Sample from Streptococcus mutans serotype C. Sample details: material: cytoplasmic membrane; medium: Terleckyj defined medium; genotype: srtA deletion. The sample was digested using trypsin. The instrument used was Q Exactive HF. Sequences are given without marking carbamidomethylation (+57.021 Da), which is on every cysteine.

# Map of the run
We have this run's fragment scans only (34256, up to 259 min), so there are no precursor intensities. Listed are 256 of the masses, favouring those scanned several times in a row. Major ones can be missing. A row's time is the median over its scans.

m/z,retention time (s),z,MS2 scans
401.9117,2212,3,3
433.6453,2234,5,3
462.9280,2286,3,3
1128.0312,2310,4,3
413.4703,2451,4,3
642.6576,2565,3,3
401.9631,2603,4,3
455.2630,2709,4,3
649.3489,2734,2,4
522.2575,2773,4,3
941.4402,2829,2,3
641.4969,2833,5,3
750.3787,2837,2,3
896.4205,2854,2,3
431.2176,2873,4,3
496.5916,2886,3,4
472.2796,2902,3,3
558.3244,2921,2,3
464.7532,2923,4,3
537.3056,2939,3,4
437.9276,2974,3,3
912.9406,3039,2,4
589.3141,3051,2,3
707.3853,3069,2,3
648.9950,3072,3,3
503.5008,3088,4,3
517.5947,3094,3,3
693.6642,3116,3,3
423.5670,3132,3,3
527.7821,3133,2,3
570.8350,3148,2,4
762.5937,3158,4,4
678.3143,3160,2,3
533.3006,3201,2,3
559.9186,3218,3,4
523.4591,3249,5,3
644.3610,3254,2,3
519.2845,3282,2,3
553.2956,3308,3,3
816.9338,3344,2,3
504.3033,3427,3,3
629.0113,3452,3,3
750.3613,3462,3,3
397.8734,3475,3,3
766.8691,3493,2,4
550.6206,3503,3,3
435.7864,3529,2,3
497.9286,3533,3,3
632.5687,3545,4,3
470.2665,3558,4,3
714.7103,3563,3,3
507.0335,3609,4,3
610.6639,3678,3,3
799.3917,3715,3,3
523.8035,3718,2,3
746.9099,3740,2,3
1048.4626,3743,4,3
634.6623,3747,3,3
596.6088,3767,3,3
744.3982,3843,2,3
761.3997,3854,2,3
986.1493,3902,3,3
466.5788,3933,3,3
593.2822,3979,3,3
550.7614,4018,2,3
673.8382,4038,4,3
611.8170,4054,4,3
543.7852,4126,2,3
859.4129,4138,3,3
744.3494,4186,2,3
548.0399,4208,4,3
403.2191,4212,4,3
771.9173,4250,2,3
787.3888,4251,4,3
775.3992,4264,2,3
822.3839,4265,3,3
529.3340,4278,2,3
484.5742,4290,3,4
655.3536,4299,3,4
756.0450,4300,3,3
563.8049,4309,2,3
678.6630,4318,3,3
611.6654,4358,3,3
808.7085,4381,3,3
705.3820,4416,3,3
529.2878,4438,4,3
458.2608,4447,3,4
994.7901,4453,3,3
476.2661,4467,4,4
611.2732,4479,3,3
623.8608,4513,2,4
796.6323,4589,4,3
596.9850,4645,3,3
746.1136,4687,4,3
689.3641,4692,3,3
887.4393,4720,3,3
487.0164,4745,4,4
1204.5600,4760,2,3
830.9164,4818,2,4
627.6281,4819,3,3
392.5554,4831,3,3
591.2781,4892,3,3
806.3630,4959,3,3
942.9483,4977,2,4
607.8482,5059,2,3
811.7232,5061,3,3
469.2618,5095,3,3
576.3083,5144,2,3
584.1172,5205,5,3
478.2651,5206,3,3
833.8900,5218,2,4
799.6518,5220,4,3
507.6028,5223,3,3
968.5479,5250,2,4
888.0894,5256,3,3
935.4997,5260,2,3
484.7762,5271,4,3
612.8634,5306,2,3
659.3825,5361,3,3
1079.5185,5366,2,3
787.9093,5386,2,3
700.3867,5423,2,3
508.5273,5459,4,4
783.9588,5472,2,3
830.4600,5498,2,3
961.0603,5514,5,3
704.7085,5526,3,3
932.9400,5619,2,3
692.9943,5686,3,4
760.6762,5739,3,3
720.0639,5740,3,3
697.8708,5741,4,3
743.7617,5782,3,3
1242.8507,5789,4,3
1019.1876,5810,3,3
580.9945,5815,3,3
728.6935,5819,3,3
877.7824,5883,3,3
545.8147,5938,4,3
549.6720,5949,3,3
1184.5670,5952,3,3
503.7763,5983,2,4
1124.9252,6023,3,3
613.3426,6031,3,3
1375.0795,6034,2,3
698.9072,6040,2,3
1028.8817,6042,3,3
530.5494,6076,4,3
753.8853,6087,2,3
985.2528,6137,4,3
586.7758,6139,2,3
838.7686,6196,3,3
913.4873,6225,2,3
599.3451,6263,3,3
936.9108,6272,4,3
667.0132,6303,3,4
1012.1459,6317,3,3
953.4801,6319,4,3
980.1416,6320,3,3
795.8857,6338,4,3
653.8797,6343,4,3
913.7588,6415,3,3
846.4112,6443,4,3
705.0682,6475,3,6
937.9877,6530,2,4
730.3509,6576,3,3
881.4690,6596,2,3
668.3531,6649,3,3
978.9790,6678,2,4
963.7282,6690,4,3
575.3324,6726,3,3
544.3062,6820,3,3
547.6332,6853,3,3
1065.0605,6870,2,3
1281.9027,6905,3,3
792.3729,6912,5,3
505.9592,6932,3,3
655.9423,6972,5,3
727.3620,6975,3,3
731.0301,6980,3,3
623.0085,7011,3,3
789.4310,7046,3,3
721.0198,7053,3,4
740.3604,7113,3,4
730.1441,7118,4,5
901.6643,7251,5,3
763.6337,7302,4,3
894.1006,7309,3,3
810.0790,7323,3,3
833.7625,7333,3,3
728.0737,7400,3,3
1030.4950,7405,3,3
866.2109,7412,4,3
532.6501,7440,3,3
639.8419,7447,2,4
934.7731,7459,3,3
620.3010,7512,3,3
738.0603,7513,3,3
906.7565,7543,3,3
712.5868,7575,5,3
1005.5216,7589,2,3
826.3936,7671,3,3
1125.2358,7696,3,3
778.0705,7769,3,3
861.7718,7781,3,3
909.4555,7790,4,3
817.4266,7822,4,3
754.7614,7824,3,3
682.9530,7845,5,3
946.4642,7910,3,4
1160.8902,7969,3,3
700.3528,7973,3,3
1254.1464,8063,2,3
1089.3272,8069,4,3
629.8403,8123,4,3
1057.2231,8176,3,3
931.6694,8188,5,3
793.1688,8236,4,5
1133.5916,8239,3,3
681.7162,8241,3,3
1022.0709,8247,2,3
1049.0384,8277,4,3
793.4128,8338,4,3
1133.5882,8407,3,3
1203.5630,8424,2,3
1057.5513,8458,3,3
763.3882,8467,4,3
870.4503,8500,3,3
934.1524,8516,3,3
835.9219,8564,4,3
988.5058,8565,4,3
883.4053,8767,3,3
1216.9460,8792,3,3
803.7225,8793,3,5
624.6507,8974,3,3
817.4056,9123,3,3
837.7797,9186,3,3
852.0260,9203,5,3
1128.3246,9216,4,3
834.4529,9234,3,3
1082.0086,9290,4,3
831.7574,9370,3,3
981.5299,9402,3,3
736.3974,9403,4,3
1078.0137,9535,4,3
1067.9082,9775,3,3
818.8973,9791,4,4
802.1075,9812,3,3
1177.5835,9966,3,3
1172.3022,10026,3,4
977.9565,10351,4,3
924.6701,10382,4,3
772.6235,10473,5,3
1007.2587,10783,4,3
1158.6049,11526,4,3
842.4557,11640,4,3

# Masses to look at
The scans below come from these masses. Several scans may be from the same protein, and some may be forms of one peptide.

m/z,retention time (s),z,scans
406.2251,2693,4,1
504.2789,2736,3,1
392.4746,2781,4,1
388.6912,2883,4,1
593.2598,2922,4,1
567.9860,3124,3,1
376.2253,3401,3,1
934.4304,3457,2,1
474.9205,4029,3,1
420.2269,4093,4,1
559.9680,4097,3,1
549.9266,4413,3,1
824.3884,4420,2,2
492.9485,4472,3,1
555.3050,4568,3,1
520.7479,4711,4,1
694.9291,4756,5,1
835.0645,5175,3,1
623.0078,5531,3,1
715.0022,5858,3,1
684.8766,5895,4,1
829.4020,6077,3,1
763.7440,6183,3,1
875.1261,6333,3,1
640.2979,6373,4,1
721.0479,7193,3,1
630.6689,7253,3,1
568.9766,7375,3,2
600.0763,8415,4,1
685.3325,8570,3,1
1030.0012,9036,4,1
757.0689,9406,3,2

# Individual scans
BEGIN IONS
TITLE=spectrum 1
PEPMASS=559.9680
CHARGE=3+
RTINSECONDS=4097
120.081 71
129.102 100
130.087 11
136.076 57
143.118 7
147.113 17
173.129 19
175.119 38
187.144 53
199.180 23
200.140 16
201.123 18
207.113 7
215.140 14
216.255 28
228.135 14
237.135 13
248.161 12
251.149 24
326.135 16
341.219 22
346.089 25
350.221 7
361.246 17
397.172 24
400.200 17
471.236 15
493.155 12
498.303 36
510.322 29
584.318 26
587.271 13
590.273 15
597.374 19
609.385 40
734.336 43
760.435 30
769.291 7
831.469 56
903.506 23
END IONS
Matched peaks: 147.113 is y1 +K | 248.161 is y2 +T | 361.246 is y3 +L | 498.303 is y4 +H | 597.374 is y5 +V | 760.435 is y6 +Y | 831.469 is y7 +A | 587.271 is b5 | 734.336 is b6 +F | 129.102 is y1-H2O | 130.087 is y1-NH3 | 346.089 is DDD internal | 350.221 is VHL internal | 400.200 is YVH internal | 471.236 is AYVH internal | 493.155 is DDDF internal | 120.081 is Imm-F | 136.076 is Imm-Y
Call: LKDDDFIAYVHLTK (very high, 99%)
Protein: DUF1003 domain-containing protein (IGS65_001795, A0AAX1K3G9)

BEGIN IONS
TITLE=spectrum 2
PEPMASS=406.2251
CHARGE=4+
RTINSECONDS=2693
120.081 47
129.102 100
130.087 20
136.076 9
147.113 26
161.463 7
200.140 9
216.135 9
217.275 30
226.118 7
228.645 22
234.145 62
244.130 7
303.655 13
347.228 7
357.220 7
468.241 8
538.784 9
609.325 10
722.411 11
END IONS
Matched peaks: 147.113 is y1 +K | 234.145 is y2 +S | 347.228 is y3 +L | 609.325 is y5 +DF | 722.411 is y6 +I | 200.140 is b2 +AK | 129.102 is y1-H2O | 130.087 is y1-NH3 | 216.135 is y2-H2O | 538.784 is y9-NH3^2 | 244.130 is KD internal | 120.081 is Imm-F
Call: AKDLTQDKIDFLSK (high, 90%)
Protein: 4-alpha-glucanotransferase (malQ, A0AAX1K2T7)

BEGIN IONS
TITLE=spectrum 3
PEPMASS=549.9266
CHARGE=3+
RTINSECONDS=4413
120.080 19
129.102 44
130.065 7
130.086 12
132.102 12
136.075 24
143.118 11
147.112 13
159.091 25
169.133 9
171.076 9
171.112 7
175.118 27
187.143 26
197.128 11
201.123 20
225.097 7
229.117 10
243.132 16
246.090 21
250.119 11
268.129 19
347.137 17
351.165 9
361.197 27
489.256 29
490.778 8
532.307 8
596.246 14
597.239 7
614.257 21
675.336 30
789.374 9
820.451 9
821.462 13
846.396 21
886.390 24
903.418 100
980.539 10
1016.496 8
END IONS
Matched peaks: 175.118 is y1 +R | 361.197 is y2 +W | 489.256 is y3 +Q | 675.336 is y4 +W | 789.374 is y5 +N | 846.396 is y6 +G | 903.418 is y7 +G | 1016.496 is y8 +I | 246.090 is b2 +MN | 347.137 is b3 +T | 886.390 is y7-NH3 | 614.257 is b6-H2O | 143.118 is IG-CO internal | 171.112 is IG internal | 159.091 is Imm-W
Call: MNTPSTIGGNWQWR (very high, 99%)
Protein: 4-alpha-glucanotransferase (malQ, A0AAX1K2T7)

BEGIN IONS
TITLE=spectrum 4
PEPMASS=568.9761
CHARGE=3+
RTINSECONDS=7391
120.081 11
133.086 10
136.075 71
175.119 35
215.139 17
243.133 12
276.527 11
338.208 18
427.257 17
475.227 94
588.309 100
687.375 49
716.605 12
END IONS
Matched peaks: 175.119 is y1 +R | 475.227 is y4 +GQD | 588.309 is y5 +I | 687.375 is y6 +V | 243.133 is b2 +EL | 427.257 is b4 +LA | 338.208 is b3-H2O | 215.139 is a2 | 136.075 is Imm-Y
Call: ELLAILDSYVIGQDR (high, 90%)
Protein: ATP-dependent Clp protease ATP-binding subunit ClpX (clpX, Q8DUI0)

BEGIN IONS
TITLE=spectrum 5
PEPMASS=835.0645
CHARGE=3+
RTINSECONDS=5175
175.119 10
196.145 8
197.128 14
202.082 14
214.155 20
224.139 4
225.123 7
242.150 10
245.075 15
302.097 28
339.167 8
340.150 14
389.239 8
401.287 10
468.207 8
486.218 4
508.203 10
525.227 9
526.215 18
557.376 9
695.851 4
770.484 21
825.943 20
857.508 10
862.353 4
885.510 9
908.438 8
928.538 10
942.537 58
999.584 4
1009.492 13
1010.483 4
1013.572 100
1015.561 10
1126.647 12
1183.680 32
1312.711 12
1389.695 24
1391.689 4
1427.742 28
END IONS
Matched peaks: 175.119 is y1 +R | 908.438 is y8 | 1009.492 is y9 +T | 1389.695 is y13 | 202.082 is b2 +NS
Call: NSSSFSDLM[Oxidation]KPPSVTGELADFTR via the M+1 peak (low, 60%); alternatively another sequence or form (low, 40%)
Protein: Class III stress response-related ATP-dependent Clp protease, ATP-binding subunit (clpC, Q8DS14), if the peptide is right

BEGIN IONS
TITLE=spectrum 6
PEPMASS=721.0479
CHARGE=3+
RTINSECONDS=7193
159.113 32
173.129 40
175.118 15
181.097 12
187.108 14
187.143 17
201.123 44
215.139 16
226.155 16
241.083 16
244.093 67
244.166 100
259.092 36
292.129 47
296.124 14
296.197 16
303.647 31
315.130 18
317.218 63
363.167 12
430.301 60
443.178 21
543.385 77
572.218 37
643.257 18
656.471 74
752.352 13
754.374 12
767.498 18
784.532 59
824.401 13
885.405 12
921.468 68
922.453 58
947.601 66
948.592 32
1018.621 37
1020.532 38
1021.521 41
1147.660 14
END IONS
Matched peaks: 317.218 is y3 +GLK | 159.113 is y3^2 | 430.301 is y4 +L | 543.385 is y5 +L | 656.471 is y6 +I | 784.532 is y7 +Q | 947.601 is y8 +Y | 1018.621 is y9 +A | 1147.660 is y10 +E | 201.123 is b2 +VT | 885.405 is b8 | 767.498 is y7-NH3 | 296.197 is b3-H2O | 173.129 is a2 | 187.143 is TI-CO internal | 215.139 is TI internal | 241.083 is EE-H2O internal | 259.092 is EE internal | 292.129 is YQ internal | 363.167 is AYQ internal | 443.178 is EEPS internal | 572.218 is PSEEE internal | 643.257 is PSEEEA internal
Call: VTIEEPSEEEAYQILLGLK (very high, 99%)
Protein: Class III stress response-related ATP-dependent Clp protease, ATP-binding subunit (clpC, Q8DS14)

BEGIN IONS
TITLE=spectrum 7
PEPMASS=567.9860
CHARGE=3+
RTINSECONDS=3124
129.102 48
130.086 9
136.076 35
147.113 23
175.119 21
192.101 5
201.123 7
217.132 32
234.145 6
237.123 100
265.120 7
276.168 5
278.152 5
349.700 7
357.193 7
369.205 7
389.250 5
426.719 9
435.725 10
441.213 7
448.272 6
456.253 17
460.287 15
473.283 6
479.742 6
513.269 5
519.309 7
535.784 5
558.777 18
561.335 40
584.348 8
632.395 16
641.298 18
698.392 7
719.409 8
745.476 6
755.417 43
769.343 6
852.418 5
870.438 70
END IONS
Matched peaks: 147.113 is y1 +K | 234.145 is y2 +S | 448.272 is y4 +TL | 519.309 is y5 +A | 632.395 is y6 +L | 745.476 is y7 +I | 357.193 is b3 +RAE | 456.253 is b4 +V | 584.348 is b5 +K | 535.784 is b9^2 | 129.102 is y1-H2O | 130.086 is y1-NH3
Call: RAEVKEEDILATLSK (very high, 99%)
Protein: Class III stress response-related ATP-dependent Clp protease, ATP-binding subunit (clpC, Q8DS14)

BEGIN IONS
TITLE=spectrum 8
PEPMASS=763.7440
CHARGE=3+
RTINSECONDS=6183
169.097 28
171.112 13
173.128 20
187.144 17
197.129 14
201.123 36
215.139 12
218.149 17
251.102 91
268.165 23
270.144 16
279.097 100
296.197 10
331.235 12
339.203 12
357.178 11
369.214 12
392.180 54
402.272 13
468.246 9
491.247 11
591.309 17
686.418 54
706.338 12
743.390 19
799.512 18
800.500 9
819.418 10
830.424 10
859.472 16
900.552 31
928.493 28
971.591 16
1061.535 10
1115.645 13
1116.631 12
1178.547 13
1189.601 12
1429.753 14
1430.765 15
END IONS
Matched peaks: 218.149 is y2 +AK | 331.235 is y3 +L | 402.272 is y4 +A | 686.418 is y7 +GNL | 799.512 is y8 +L | 900.552 is y9 +T | 971.591 is y10 +A | 1115.645 is y12 +GS | 1429.753 is y15 +AEN | 279.097 is b2 +DY | 392.180 is b3 +I | 491.247 is b4 +V | 859.472 is b8 | 201.123 is y2-NH3 | 251.102 is a2 | 169.097 is PA internal | 171.112 is AV internal | 187.144 is TL-CO internal | 197.129 is TL-H2O internal | 215.139 is TL internal | 268.165 is PAV internal | 270.144 is TPA internal | 339.203 is PAVA internal | 369.214 is VTPA internal | 468.246 is PAVAE internal | 1430.765 is y15 M+1
Call: DYIVTPAVAENGSATLGNLALAK via the M+1 peak (high, 90%)
Protein: Fructokinase (scrK, Q07211)
Apparently also in the isolation window: DLGYYHSTLAGLTVGIADIPVIDNKQEIIDAAHHR/5 at m/z 764.00, with 591.309 is y5 | 706.338 is y6 | 819.418 is y7 | 1178.547 is b11 | 1189.601 is y10

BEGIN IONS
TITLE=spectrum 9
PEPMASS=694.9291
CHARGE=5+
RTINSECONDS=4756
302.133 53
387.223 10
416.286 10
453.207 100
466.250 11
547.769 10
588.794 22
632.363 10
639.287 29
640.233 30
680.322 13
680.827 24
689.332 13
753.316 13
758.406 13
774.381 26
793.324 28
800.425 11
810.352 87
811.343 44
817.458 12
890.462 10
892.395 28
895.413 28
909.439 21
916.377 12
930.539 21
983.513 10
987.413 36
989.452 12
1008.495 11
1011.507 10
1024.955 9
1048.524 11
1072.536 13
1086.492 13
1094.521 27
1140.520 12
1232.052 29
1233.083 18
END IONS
Matched peaks: 453.207 is y3 +YDR | 639.287 is y4 +W | 810.352 is y6 +NG | 1008.495 is y8 +VV | 302.133 is b3 +SVD | 1048.524 is b9 | 588.794 is b10^2 +Q | 689.332 is b12^2 +NS | 774.381 is b14^2 +VA | 1232.052 is b22^2 | 793.324 is y6-NH3 | 892.395 is y7-NH3 | 989.452 is y17-NH3^2 | 680.322 is b12-H2O^2 | 680.827 is b12-NH3^2
Call: SVDIPHHYVQNSVAYIGTHDNDVVNGWYDR (high, 90%)
Protein: 4-alpha-glucanotransferase (malQ, A0AAX1K2T7)

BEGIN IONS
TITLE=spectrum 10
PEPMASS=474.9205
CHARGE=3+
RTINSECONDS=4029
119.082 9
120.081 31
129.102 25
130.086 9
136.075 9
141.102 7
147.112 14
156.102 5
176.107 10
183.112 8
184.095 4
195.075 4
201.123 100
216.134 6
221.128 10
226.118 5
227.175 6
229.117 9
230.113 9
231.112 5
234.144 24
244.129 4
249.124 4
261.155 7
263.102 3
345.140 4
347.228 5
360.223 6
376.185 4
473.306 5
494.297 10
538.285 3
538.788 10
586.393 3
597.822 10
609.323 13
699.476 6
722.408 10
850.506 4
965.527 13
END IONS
Compared with scan 2, this peptide measures about 199.13 Da lighter. The peaks in common include that scan's y1, y2, y3, y5 and y6.
Matched peaks: 147.112 is y1 +K | 234.144 is y2 +S | 347.228 is y3 +L | 494.297 is y4 +F | 609.323 is y5 +D | 722.408 is y6 +I | 850.506 is y7 +K | 965.527 is y8 +D | 597.822 is y10^2 +TQ | 229.117 is b2 +DL | 129.102 is y1-H2O | 130.086 is y1-NH3 | 216.134 is y2-H2O | 538.788 is y9-NH3^2 | 201.123 is a2 | 230.113 is TQ internal | 244.129 is DK internal | 263.102 is DF internal | 345.140 is TQD internal | 376.185 is IDF internal | 120.081 is Imm-F
Call: DLTQDKIDFLSK (very high, 99%)
Protein: 4-alpha-glucanotransferase (malQ, A0AAX1K2T7)

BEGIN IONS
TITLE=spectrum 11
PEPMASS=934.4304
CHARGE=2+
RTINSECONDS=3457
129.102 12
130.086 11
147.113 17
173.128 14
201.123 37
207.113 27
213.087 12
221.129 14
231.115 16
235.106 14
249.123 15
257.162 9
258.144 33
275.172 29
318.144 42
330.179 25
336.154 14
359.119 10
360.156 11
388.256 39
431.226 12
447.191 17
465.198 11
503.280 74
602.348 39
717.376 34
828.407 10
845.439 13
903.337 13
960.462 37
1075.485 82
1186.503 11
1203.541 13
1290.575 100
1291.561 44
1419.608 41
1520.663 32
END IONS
Matched peaks: 147.113 is y1 +K | 275.172 is y2 +Q | 388.256 is y3 +L | 503.280 is y4 +D | 602.348 is y5 +V | 717.376 is y6 +D | 845.439 is y7 +Q | 960.462 is y8 +D | 1075.485 is y9 +D | 1203.541 is y10 +Q | 1290.575 is y11 +S | 1419.608 is y12 +E | 1520.663 is y13 +T | 201.123 is b2 +IS | 129.102 is y1-H2O | 130.086 is y1-NH3 | 257.162 is y2-H2O | 258.144 is y2-NH3 | 828.407 is y7-NH3 | 1186.503 is y10-NH3 | 330.179 is b3-H2O | 431.226 is b4-H2O | 173.128 is a2 | 207.113 is SF-CO internal | 221.129 is FT-CO internal | 235.106 is SF internal | 249.123 is FT internal | 318.144 is SFT-H2O internal | 336.154 is SFT internal | 359.119 is QDD internal | 465.198 is SFTE internal
Call: ISFTESQDDQDVDLQK (very high, 99%)
Protein: ATP-dependent Clp protease ATP-binding subunit ClpX (clpX, Q8DUI0)

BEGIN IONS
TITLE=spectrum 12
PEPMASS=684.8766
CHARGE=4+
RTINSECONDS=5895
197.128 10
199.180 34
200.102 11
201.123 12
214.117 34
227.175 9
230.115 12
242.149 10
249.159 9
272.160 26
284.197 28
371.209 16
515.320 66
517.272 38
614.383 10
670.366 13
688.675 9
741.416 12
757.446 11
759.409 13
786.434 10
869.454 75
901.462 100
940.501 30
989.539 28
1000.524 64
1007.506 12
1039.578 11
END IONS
Matched peaks: 517.272 is y5 | 759.409 is y7 +NK | 227.175 is b2 +LL | 371.209 is y7-H2O^2 | 199.180 is a2
Call: LLFSTVSNTAILTM[Oxidation]QDLLNKPASSR (low, 60%); alternatively another sequence or form (low, 40%)
Protein: 4-alpha-glucanotransferase (malQ, A0AAX1K2T7), if the peptide is right

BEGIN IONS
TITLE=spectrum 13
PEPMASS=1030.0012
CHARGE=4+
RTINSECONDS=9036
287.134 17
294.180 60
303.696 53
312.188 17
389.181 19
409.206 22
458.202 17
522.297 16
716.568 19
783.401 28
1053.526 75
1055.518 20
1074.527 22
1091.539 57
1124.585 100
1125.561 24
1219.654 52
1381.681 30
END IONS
Matched peaks: 294.180 is y2 +FK | 409.206 is y3 +D | 522.297 is y4 +I | 783.401 is y6 +NF | 1053.526 is y9 +GNV | 1124.585 is y10 +A | 287.134 is b3 +TGQ | 1091.539 is b9 | 1074.527 is b9-NH3 | 312.188 is PLT internal | 389.181 is PYQ internal
Call: TGQTYWQLLPLTTTSYGDSPYQSFSAVAGNVNFIDFK (low, 60%); alternatively another sequence or form (low, 40%)
Protein: 4-alpha-glucanotransferase (malQ, A0AAX1K2T7), if the peptide is right

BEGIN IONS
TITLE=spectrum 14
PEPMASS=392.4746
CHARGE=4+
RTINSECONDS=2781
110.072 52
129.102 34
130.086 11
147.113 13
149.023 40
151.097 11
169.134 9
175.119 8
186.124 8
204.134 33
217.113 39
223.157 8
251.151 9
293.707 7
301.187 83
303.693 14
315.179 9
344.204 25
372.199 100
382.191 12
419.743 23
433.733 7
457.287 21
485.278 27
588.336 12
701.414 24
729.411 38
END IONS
Matched peaks: 147.113 is y1 +K | 204.134 is y2 +G | 301.187 is y3 +P | 151.097 is y3^2 | 251.151 is y5^2 +SL | 588.336 is y6 +S | 701.414 is y7 +I | 419.743 is y8^2 +H | 315.179 is b3 +RAS | 372.199 is b4 +G | 485.278 is b5 +I | 729.411 is b7 +LM | 433.733 is b8^2 +H | 129.102 is y1-H2O | 130.086 is y1-NH3 | 186.124 is y2-H2O | 344.204 is a4 | 457.287 is a5 | 382.191 is LMH internal | 110.072 is Imm-H
Call: RASGILMHISSLPGK (very high, 99%)
Protein: 4-alpha-glucanotransferase (malQ, A0AAX1K2T7)

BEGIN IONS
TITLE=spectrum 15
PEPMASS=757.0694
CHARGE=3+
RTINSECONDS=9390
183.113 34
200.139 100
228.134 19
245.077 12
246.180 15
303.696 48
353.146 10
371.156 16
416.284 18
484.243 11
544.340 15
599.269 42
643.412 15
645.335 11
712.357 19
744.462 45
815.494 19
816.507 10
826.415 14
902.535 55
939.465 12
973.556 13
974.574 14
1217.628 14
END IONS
Matched peaks: 246.180 is y2 +VK | 416.284 is y4 +GL | 544.340 is y5 +Q | 643.412 is y6 +V | 744.462 is y7 +T | 815.494 is y8 +A | 902.535 is y9 +S | 973.556 is y10 +A | 1217.628 is y12 +DE | 228.134 is b2 +NL | 939.465 is b9 | 200.139 is a2 | 245.077 is DE internal | 371.156 is PDSA internal
Call: NLPDSAIDLLDEASATVQGLVK (very high, 99%)
Protein: Class III stress response-related ATP-dependent Clp protease, ATP-binding subunit (clpC, Q8DS14)

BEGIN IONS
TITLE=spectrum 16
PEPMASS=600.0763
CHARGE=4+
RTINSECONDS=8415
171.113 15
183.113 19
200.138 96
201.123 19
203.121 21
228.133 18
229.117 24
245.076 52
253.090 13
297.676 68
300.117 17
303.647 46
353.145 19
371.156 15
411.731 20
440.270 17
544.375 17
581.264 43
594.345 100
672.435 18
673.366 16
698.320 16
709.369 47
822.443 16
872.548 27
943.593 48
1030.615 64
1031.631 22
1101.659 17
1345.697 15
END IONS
Compared with scan 15, this peptide measures about 128.09 Da heavier. The peaks in common include scan 15's b2. Shifted by that mass: scan 15's y4 to 544.375 (y5 here), y5 to 672.435 (y6 here), y7 to 872.548 (y8 here), y8 to 943.593 (y9 here), y9 to 1030.615 (y10 here).
Matched peaks: 544.375 is y5 | 672.435 is y6 +Q | 872.548 is y8 +TV | 943.593 is y9 +A | 1030.615 is y10 +S | 1101.659 is y11 +A | 673.366 is y13^2 +DE | 228.133 is b2 +NL | 581.264 is b6-NH3 | 200.138 is a2 | 300.117 is PDS internal | 371.156 is PDSA internal
Call: NLPDSAIDLLDEASATVQGLVKK (high, 90%)
Protein: Class III stress response-related ATP-dependent Clp protease, ATP-binding subunit (clpC, Q8DS14)

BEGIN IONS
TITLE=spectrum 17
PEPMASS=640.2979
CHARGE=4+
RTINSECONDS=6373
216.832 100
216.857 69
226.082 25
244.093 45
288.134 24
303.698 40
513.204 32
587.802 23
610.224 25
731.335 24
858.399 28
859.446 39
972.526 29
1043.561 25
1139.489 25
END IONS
Matched peaks: 731.335 is y6 | 859.446 is y7 +K | 972.526 is y8 +I | 1043.561 is y9 +A | 587.802 is y10^2 +M | 244.093 is b2 +NE | 226.082 is b2-H2O | 513.204 is b4-H2O | 288.134 is TW internal
Call: NETWLDDYAEFMAIKEHFGNK (high, 90%)
Protein: a variant or close relative of 4-alpha-glucanotransferase (malQ, A0AAX1K2T7)

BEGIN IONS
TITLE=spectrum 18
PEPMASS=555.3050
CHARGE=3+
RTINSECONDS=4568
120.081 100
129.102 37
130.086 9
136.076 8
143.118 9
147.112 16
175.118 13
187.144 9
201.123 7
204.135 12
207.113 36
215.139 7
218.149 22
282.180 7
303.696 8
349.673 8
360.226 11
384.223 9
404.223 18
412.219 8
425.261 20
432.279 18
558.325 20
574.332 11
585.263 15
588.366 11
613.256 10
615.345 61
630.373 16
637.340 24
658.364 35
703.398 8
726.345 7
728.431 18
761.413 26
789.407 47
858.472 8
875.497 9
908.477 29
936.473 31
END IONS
Matched peaks: 147.112 is y1 +K | 204.135 is y2 +G | 360.226 is y4 +GV | 558.325 is y6 +PT | 615.345 is y7 +G | 728.431 is y8 +L | 875.497 is y9 +F | 658.364 is b6 | 789.407 is b7 +M | 936.473 is b8 +F | 129.102 is y1-H2O | 130.086 is y1-NH3 | 858.472 is y9-NH3 | 175.118 is b3-H2O^2 | 630.373 is a6 | 761.413 is a7 | 908.477 is a8 | 412.219 is PTGVG internal | 120.081 is Imm-F
Call: RPIGSFMFLGPTGVGK (very high, 99%)
Protein: Class III stress response-related ATP-dependent Clp protease, ATP-binding subunit (clpC, Q8DS14)

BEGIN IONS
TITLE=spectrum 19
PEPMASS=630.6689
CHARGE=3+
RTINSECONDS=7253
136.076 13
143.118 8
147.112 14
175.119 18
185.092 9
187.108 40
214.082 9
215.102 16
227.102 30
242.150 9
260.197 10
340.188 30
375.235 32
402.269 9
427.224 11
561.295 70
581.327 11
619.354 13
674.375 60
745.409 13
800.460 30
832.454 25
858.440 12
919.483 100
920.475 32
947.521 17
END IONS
Matched peaks: 175.119 is y1 +R | 375.235 is y3 +SL | 561.295 is y5 +AD | 674.375 is y6 +I | 745.409 is y7 +A | 832.454 is y8 +S | 919.483 is y9 +S | 858.440 is b7 | 185.092 is b3-H2O^2
Call: EKELMNLISSAIADSLR (very high, 99%)
Protein: DNA mismatch repair protein MutL (mutL, A0AAX1K1X2)

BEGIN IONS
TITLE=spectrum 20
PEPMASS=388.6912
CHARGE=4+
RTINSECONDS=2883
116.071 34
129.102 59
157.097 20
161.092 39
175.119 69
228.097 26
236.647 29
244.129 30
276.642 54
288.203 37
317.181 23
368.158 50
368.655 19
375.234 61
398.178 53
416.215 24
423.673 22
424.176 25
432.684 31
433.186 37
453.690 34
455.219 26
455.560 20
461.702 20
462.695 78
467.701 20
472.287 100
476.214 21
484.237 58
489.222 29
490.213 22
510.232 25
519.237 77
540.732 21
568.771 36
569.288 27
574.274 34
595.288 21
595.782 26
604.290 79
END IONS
Matched peaks: -
Call: not identified

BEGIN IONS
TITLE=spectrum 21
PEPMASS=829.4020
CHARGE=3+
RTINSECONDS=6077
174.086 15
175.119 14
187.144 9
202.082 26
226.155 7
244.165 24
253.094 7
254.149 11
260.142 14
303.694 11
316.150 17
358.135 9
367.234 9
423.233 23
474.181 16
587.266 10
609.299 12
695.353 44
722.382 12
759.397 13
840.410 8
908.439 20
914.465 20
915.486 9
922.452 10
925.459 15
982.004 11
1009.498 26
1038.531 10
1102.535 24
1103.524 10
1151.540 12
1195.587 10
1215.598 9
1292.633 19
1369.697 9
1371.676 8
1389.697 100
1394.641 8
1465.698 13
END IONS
Matched peaks: 175.119 is y1 +R | 423.233 is y3 +FT | 609.299 is y5 +AD | 722.382 is y6 +L | 908.439 is y8 +GE | 1009.498 is y9 +T | 1195.587 is y11 +SV | 1292.633 is y12 +P | 1389.697 is y13 +P | 695.353 is y13^2 | 759.397 is y14^2 +K | 202.082 is b2 +NS | 1371.676 is y13-H2O | 358.135 is b4-H2O | 174.086 is a2 | 226.155 is KP internal | 260.142 is MK internal | 316.150 is SDL internal
Call: NSSSFSDLMKPPSVTGELADFTR (very high, 99%)
Protein: Class III stress response-related ATP-dependent Clp protease, ATP-binding subunit (clpC, Q8DS14)

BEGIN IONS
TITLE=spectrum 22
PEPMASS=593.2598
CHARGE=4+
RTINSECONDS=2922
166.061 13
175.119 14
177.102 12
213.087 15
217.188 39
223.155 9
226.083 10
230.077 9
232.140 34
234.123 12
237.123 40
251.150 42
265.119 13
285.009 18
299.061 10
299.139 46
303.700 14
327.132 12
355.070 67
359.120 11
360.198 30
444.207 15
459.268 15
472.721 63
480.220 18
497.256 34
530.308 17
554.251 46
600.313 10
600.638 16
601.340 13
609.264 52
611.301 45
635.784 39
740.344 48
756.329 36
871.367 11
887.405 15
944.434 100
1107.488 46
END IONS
Matched peaks: 175.119 is y1 +R | 232.140 is y2 +G | 360.198 is y3 +Q | 497.256 is y4 +H | 611.301 is y5 +N | 740.344 is y6 +E | 887.405 is y7 +F | 444.207 is y7^2 | 944.434 is y8 +G | 472.721 is y8^2 | 1107.488 is y9 +Y | 554.251 is y9^2 | 635.784 is y10^2 +Y | 251.150 is b2 +IH | 480.220 is b4 +ND | 609.264 is b5 +E | 756.329 is b6 +F | 871.367 is b14-H2O^2 | 223.155 is a2 | 230.077 is ND internal | 237.123 is TY-CO internal | 265.119 is TY internal | 299.139 is YY-CO internal | 327.132 is YY internal | 359.120 is NDE internal
Call: IHNDEFNETYYGFENHQGR (very high, 99%)
Protein: Lipid II isoglutaminyl synthase (glutamine-hydrolyzing) subunit GatD (gatD, A0AAX1K316)

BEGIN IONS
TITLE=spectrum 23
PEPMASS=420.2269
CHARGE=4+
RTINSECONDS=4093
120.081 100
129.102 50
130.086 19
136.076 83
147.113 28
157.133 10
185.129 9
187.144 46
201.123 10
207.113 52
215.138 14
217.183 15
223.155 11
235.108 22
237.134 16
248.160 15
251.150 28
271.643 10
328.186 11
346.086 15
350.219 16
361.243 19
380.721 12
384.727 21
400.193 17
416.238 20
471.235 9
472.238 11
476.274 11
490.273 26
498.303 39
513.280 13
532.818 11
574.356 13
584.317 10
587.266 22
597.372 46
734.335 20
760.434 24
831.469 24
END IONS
Same neutral mass as scan 1, at another charge and at about the same time. Recurring here: scan 1's b6, y1, y2, y3, y4, y5, y6 and y7.
Matched peaks: 147.113 is y1 +K | 248.160 is y2 +T | 361.243 is y3 +L | 498.303 is y4 +H | 597.372 is y5 +V | 760.434 is y6 +Y | 380.721 is y6^2 | 831.469 is y7 +A | 416.238 is y7^2 | 472.238 is b4 | 587.266 is b5 +D | 734.335 is b6 +F | 129.102 is y1-H2O | 130.086 is y1-NH3 | 157.133 is IA-CO internal | 185.129 is IA internal | 187.144 is LT-CO internal | 207.113 is AY-CO internal | 215.138 is LT internal | 223.155 is HL-CO internal | 235.108 is AY internal | 237.134 is VH internal | 251.150 is HL internal | 346.086 is DDD internal | 350.219 is VHL internal | 471.235 is AYVH internal | 513.280 is YVHL internal | 120.081 is Imm-F | 136.076 is Imm-Y
Call: LKDDDFIAYVHLTK (very high, 99%)
Protein: DUF1003 domain-containing protein (IGS65_001795, A0AAX1K3G9)

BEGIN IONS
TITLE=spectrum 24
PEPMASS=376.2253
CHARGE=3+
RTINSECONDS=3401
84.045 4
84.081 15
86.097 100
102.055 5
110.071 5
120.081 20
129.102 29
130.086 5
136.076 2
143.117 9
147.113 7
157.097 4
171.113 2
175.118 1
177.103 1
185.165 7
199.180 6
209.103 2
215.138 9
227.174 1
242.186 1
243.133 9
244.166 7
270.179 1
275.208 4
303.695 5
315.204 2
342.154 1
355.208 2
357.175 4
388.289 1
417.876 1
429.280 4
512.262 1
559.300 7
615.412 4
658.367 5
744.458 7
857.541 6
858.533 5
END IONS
Matched peaks: 147.113 is y1 +K | 355.208 is y3 +HA | 559.300 is y5 +GF | 658.367 is y6 +V | 227.174 is b2 +IL | 129.102 is y1-H2O | 130.086 is y1-NH3 | 243.133 is y4-NH3^2 | 199.180 is a2 | 157.097 is VG internal | 209.103 is HA internal | 342.154 is GFH internal | 84.045 is Imm-E-H2O | 84.081 is Imm-K-NH3 | 86.097 is Imm-L/I | 102.055 is Imm-E | 110.071 is Imm-H | 120.081 is Imm-F
Call: ILELVGFHAK (very high, 99%)
Protein: Class III stress response-related ATP-dependent Clp protease, ATP-binding subunit (clpC, Q8DS14)
Apparently also in the isolation window: IGVIENLLKK/3 at m/z 376.24, with 171.113 is b2 | 270.179 is b3 | 275.208 is y2 | 388.289 is y3 | 744.458 is y6 | 857.541 is y7

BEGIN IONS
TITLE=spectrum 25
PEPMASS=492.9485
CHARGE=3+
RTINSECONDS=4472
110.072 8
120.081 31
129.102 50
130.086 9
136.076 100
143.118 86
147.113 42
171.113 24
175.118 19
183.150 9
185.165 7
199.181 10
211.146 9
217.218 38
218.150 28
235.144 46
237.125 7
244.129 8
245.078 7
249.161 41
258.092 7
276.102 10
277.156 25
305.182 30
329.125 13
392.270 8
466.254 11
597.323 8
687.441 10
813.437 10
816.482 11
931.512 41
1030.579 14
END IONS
Matched peaks: 147.113 is y1 +K | 218.150 is y2 +A | 687.441 is y6 | 816.482 is y7 +E | 931.512 is y8 +D | 466.254 is y8^2 | 1030.579 is y9 +V | 597.323 is y10^2 +Y | 171.113 is b2 +GI | 129.102 is y1-H2O | 130.086 is y1-NH3 | 143.118 is a2 | 244.129 is DK internal | 245.078 is DE internal | 249.161 is IY-CO internal | 277.156 is IY internal | 136.076 is Imm-Y
Call: GIIYVDEIDKIAK (very high, 99%)
Protein: ATP-dependent Clp protease ATP-binding subunit ClpX (clpX, Q8DUI0)

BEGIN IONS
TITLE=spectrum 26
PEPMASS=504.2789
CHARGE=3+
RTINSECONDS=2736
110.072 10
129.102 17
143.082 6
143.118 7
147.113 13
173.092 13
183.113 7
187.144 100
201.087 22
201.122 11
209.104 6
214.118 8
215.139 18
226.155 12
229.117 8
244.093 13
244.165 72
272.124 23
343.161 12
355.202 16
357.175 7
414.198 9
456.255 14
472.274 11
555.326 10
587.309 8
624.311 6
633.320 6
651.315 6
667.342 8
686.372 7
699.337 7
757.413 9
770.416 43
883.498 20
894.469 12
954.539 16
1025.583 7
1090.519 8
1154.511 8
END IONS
Matched peaks: 147.113 is y1 +K | 456.255 is y4 +THA | 555.326 is y5 +V | 770.416 is y7 +SQ | 883.498 is y8 +I | 954.539 is y9 +A | 1025.583 is y10 +A | 215.139 is b2 +TL | 129.102 is y1-H2O | 201.122 is y2-NH3 | 187.144 is a2 | 143.082 is AA internal | 173.092 is AE-CO internal | 201.087 is AE internal | 209.104 is HA internal | 214.118 is AAA internal | 272.124 is AEA internal | 343.161 is AEAA internal | 110.072 is Imm-H
Call: TLAEAAAISQVTHAK (very high, 99%)
Protein: Class III stress response-related ATP-dependent Clp protease, ATP-binding subunit (clpC, Q8DS14)
Apparently also in the isolation window: IDQLM[Oxidation]HAVDVEPK/3 at m/z 504.26, with 229.117 is b2 | 244.165 is y2 | 357.175 is b3 | 472.274 is y4 | 686.372 is y6 | 757.413 is y7 | 894.469 is y8

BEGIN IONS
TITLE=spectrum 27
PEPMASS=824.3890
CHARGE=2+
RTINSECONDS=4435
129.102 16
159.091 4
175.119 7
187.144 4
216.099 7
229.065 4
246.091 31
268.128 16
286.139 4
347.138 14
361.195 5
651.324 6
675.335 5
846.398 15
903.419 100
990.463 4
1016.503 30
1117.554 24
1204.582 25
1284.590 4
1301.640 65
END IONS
The same neutral mass as scan 3, at another charge and at about the same time. The peaks in common include scan 3's b2, b3, y1, y2, y4, y6, y7 and y8.
Matched peaks: 175.119 is y1 +R | 361.195 is y2 +W | 675.335 is y4 +WQ | 846.398 is y6 +GN | 903.419 is y7 +G | 1016.503 is y8 +I | 1117.554 is y9 +T | 1204.582 is y10 +S | 1301.640 is y11 +P | 651.324 is y11^2 | 246.091 is b2 +MN | 347.138 is b3 +T | 229.065 is b2-NH3 | 216.099 is NT internal | 268.128 is TPS-H2O internal | 286.139 is TPS internal | 159.091 is Imm-W
Call: MNTPSTIGGNWQWR (very high, 99%)
Protein: 4-alpha-glucanotransferase (malQ, A0AAX1K2T7)

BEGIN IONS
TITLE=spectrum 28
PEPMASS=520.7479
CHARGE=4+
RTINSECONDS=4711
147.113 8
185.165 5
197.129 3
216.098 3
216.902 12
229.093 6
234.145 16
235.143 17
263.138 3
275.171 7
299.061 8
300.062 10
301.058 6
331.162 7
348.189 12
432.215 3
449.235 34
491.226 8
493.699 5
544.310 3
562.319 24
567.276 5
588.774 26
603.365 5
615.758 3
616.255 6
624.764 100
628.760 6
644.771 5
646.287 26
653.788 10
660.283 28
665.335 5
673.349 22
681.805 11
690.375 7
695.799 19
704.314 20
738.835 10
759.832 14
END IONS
Matched peaks: 147.113 is y1 +K | 681.805 is y12^2 | 738.835 is y13^2 +N | 185.165 is a2
Call: VIYGNGNNKEDGSEGVHYK (low, 40%); alternatively another sequence or form (low, 60%)
Protein: Lipid II isoglutaminyl synthase (glutamine-hydrolyzing) subunit GatD (gatD, A0AAX1K316), if the peptide is right

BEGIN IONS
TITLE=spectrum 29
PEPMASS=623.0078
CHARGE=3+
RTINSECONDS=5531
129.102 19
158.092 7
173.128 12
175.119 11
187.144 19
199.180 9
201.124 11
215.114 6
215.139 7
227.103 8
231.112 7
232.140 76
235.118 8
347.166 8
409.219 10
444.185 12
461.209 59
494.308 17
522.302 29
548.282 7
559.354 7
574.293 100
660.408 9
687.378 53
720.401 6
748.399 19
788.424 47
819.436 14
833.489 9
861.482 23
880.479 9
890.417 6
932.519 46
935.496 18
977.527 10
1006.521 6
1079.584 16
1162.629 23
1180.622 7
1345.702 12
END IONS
Matched peaks: 175.119 is y1 +R | 232.140 is y2 +G | 347.166 is y3 +D | 461.209 is y4 +N | 574.293 is y5 +I | 687.378 is y6 +L | 788.424 is y7 +T | 935.496 is y8 +F | 1006.521 is y9 +A | 1345.702 is y12 +PEI | 201.124 is b2 +LS | 522.302 is b5 +LAH | 748.399 is b7 +PE | 861.482 is b8 +I | 932.519 is b9 +A | 1079.584 is b10 +F | 1180.622 is b11 +T | 158.092 is y1-NH3 | 215.114 is y2-NH3 | 444.185 is y4-NH3 | 1162.629 is b11-H2O | 173.128 is a2 | 494.308 is a5 | 720.401 is a7 | 833.489 is a8 | 187.144 is TL-CO internal | 215.139 is TL internal | 227.103 is PE internal | 235.118 is HP internal | 409.219 is SLAH internal
Call: LSLAHPEIAFTLINDGR (very high, 99%)
Protein: DNA mismatch repair protein MutL (mutL, A0AAX1K1X2)

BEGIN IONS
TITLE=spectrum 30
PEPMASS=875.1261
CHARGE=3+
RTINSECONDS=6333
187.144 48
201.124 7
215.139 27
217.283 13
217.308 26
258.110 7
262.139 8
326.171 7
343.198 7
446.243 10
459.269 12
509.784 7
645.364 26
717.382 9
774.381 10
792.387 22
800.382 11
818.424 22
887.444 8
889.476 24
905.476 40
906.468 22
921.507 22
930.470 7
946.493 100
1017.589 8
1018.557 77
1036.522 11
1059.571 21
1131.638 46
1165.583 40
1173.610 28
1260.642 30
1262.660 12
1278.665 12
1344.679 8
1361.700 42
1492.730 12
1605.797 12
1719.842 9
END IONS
Matched peaks: 262.139 is y2 +DK | 717.382 is y6 | 818.424 is y7 +T | 889.476 is y8 +A | 946.493 is y9 +G | 1059.571 is y10 +L | 1173.610 is y11 +N | 1260.642 is y12 +S | 1361.700 is y13 +T | 1492.730 is y14 +M | 1605.797 is y15 +I | 343.198 is b3 +KVD | 792.387 is b7 | 905.476 is b8 +I | 1018.557 is b9 +I | 509.784 is b9^2 | 1131.638 is b10 +I | 1262.660 is b11 +M | 1344.679 is y13-NH3 | 326.171 is b3-NH3 | 774.381 is b7-H2O | 187.144 is TI-CO internal | 215.139 is TI internal
Call: KVDFSNTIIIMTSNLGATALRDDK (very high, 99%)
Protein: Class III stress response-related ATP-dependent Clp protease, ATP-binding subunit (clpC, Q8DS14)

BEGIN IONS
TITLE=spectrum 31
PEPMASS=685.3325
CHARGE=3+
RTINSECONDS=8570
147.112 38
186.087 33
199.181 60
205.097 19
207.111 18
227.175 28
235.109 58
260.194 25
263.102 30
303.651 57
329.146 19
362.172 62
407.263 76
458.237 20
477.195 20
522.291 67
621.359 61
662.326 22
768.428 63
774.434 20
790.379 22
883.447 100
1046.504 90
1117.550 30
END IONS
Matched peaks: 147.112 is y1 +K | 260.194 is y2 +L | 407.263 is y3 +F | 522.291 is y4 +D | 621.359 is y5 +V | 768.428 is y6 +F | 883.447 is y7 +D | 1046.504 is y8 +Y | 1117.550 is y9 +A | 205.097 is b2 +FG | 458.237 is b5-H2O | 662.326 is b7-H2O | 790.379 is b8-H2O | 186.087 is GQ internal | 207.111 is AY-CO internal | 235.109 is AY internal | 263.102 is DF internal | 329.146 is QEA internal | 362.172 is DFV internal | 477.195 is DFVD internal
Call: FGIGTFGQEAYDFVDFLK (very high, 99%)
Protein: 4-alpha-glucanotransferase (malQ, A0AAX1K2T7)

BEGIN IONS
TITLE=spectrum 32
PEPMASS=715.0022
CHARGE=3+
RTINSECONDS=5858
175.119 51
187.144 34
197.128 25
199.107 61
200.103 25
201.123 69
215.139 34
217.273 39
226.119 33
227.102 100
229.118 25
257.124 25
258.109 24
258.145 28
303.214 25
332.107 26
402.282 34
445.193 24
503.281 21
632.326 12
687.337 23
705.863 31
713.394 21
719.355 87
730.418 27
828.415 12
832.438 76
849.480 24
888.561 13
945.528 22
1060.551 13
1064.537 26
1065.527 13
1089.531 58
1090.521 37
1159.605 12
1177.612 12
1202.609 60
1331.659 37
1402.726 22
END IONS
Matched peaks: 503.281 is y4 | 632.326 is y5 +E | 719.355 is y6 +S | 832.438 is y7 +I | 945.528 is y8 +I | 1202.609 is y10 +QE | 229.118 is b2 +ID | 258.145 is y2-NH3 | 201.123 is a2 | 332.107 is SED internal | 445.193 is ISED internal
Call: IDDQSSYMQEIISEDIQK via the M+1 peak (high, 90%)
Protein: ATP-dependent Clp protease ATP-binding subunit ClpX (clpX, Q8DUI0)

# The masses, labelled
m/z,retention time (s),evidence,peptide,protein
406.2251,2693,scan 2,AKDLTQDKIDFLSK,malQ
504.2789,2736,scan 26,TLAEAAAISQVTHAK,clpC
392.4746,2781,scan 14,RASGILMHISSLPGK,malQ
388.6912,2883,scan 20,unlabelled,-
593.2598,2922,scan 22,IHNDEFNETYYGFENHQGR,gatD
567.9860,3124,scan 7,RAEVKEEDILATLSK,clpC
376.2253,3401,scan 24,ILELVGFHAK,clpC
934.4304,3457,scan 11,ISFTESQDDQDVDLQK,clpX
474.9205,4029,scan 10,DLTQDKIDFLSK,malQ
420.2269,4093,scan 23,LKDDDFIAYVHLTK,DUF1003 domain-containing protein (A0AAX1K3G9)
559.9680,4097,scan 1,LKDDDFIAYVHLTK,DUF1003 domain-containing protein (A0AAX1K3G9)
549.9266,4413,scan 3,MNTPSTIGGNWQWR,malQ
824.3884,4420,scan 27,MNTPSTIGGNWQWR,malQ
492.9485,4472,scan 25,GIIYVDEIDKIAK,clpX
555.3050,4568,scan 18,RPIGSFMFLGPTGVGK,clpC
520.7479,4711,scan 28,VIYGNGNNKEDGSEGVHYK (only a guess),"gatD, if the peptide is right"
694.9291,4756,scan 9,SVDIPHHYVQNSVAYIGTHDNDVVNGWYDR,malQ
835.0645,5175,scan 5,NSSSFSDLM[Oxidation]KPPSVTGELADFTR via the M+1 peak (uncertain),"clpC, if the peptide is right"
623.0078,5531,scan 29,LSLAHPEIAFTLINDGR,mutL
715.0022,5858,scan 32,IDDQSSYMQEIISEDIQK via the M+1 peak,clpX
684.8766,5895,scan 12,LLFSTVSNTAILTM[Oxidation]QDLLNKPASSR (uncertain),"malQ, if the peptide is right"
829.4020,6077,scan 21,NSSSFSDLMKPPSVTGELADFTR,clpC
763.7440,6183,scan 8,DYIVTPAVAENGSATLGNLALAK via the M+1 peak,scrK
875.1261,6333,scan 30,KVDFSNTIIIMTSNLGATALRDDK,clpC
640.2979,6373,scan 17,NETWLDDYAEFMAIKEHFGNK,a variant or close relative of malQ
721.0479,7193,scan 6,VTIEEPSEEEAYQILLGLK,clpC
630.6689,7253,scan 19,EKELMNLISSAIADSLR,mutL
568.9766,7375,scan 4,ELLAILDSYVIGQDR,clpX
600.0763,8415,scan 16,NLPDSAIDLLDEASATVQGLVKK,clpC
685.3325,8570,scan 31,FGIGTFGQEAYDFVDFLK,malQ
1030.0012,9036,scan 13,TGQTYWQLLPLTTTSYGDSPYQSFSAVAGNVNFIDFK (uncertain),"malQ, if the peptide is right"
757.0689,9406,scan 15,NLPDSAIDLLDEASATVQGLVK,clpC

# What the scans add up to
- Scans 2, 3, 9, 10, 14, 17, 27 and 31: 7 peptides of 4-alpha-glucanotransferase (malQ, A0AAX1K2T7) or of its close relatives. Scans 12 and 13 may belong here too.
- Scans 4, 11, 25 and 32: 4 peptides of ATP-dependent Clp protease ATP-binding subunit ClpX (clpX, Q8DUI0). These scans cover residues 66-80, 96-111, 178-190 and 275-292 of its 410 residues.
- Scans 6, 7, 15, 16, 18, 21, 24, 26 and 30: 9 peptides of Class III stress response-related ATP-dependent Clp protease, ATP-binding subunit (clpC, Q8DS14). These scans cover residues 91-105, 127-136, 176-198, 368-386, 417-439, 475-489, 543-558 and 653-676 of its 813 residues. Scan 5 may belong here too.
- Scans 19 and 29: 2 peptides of DNA mismatch repair protein MutL (mutL, A0AAX1K1X2). These scans cover residues 178-194 and 311-327 of its 651 residues.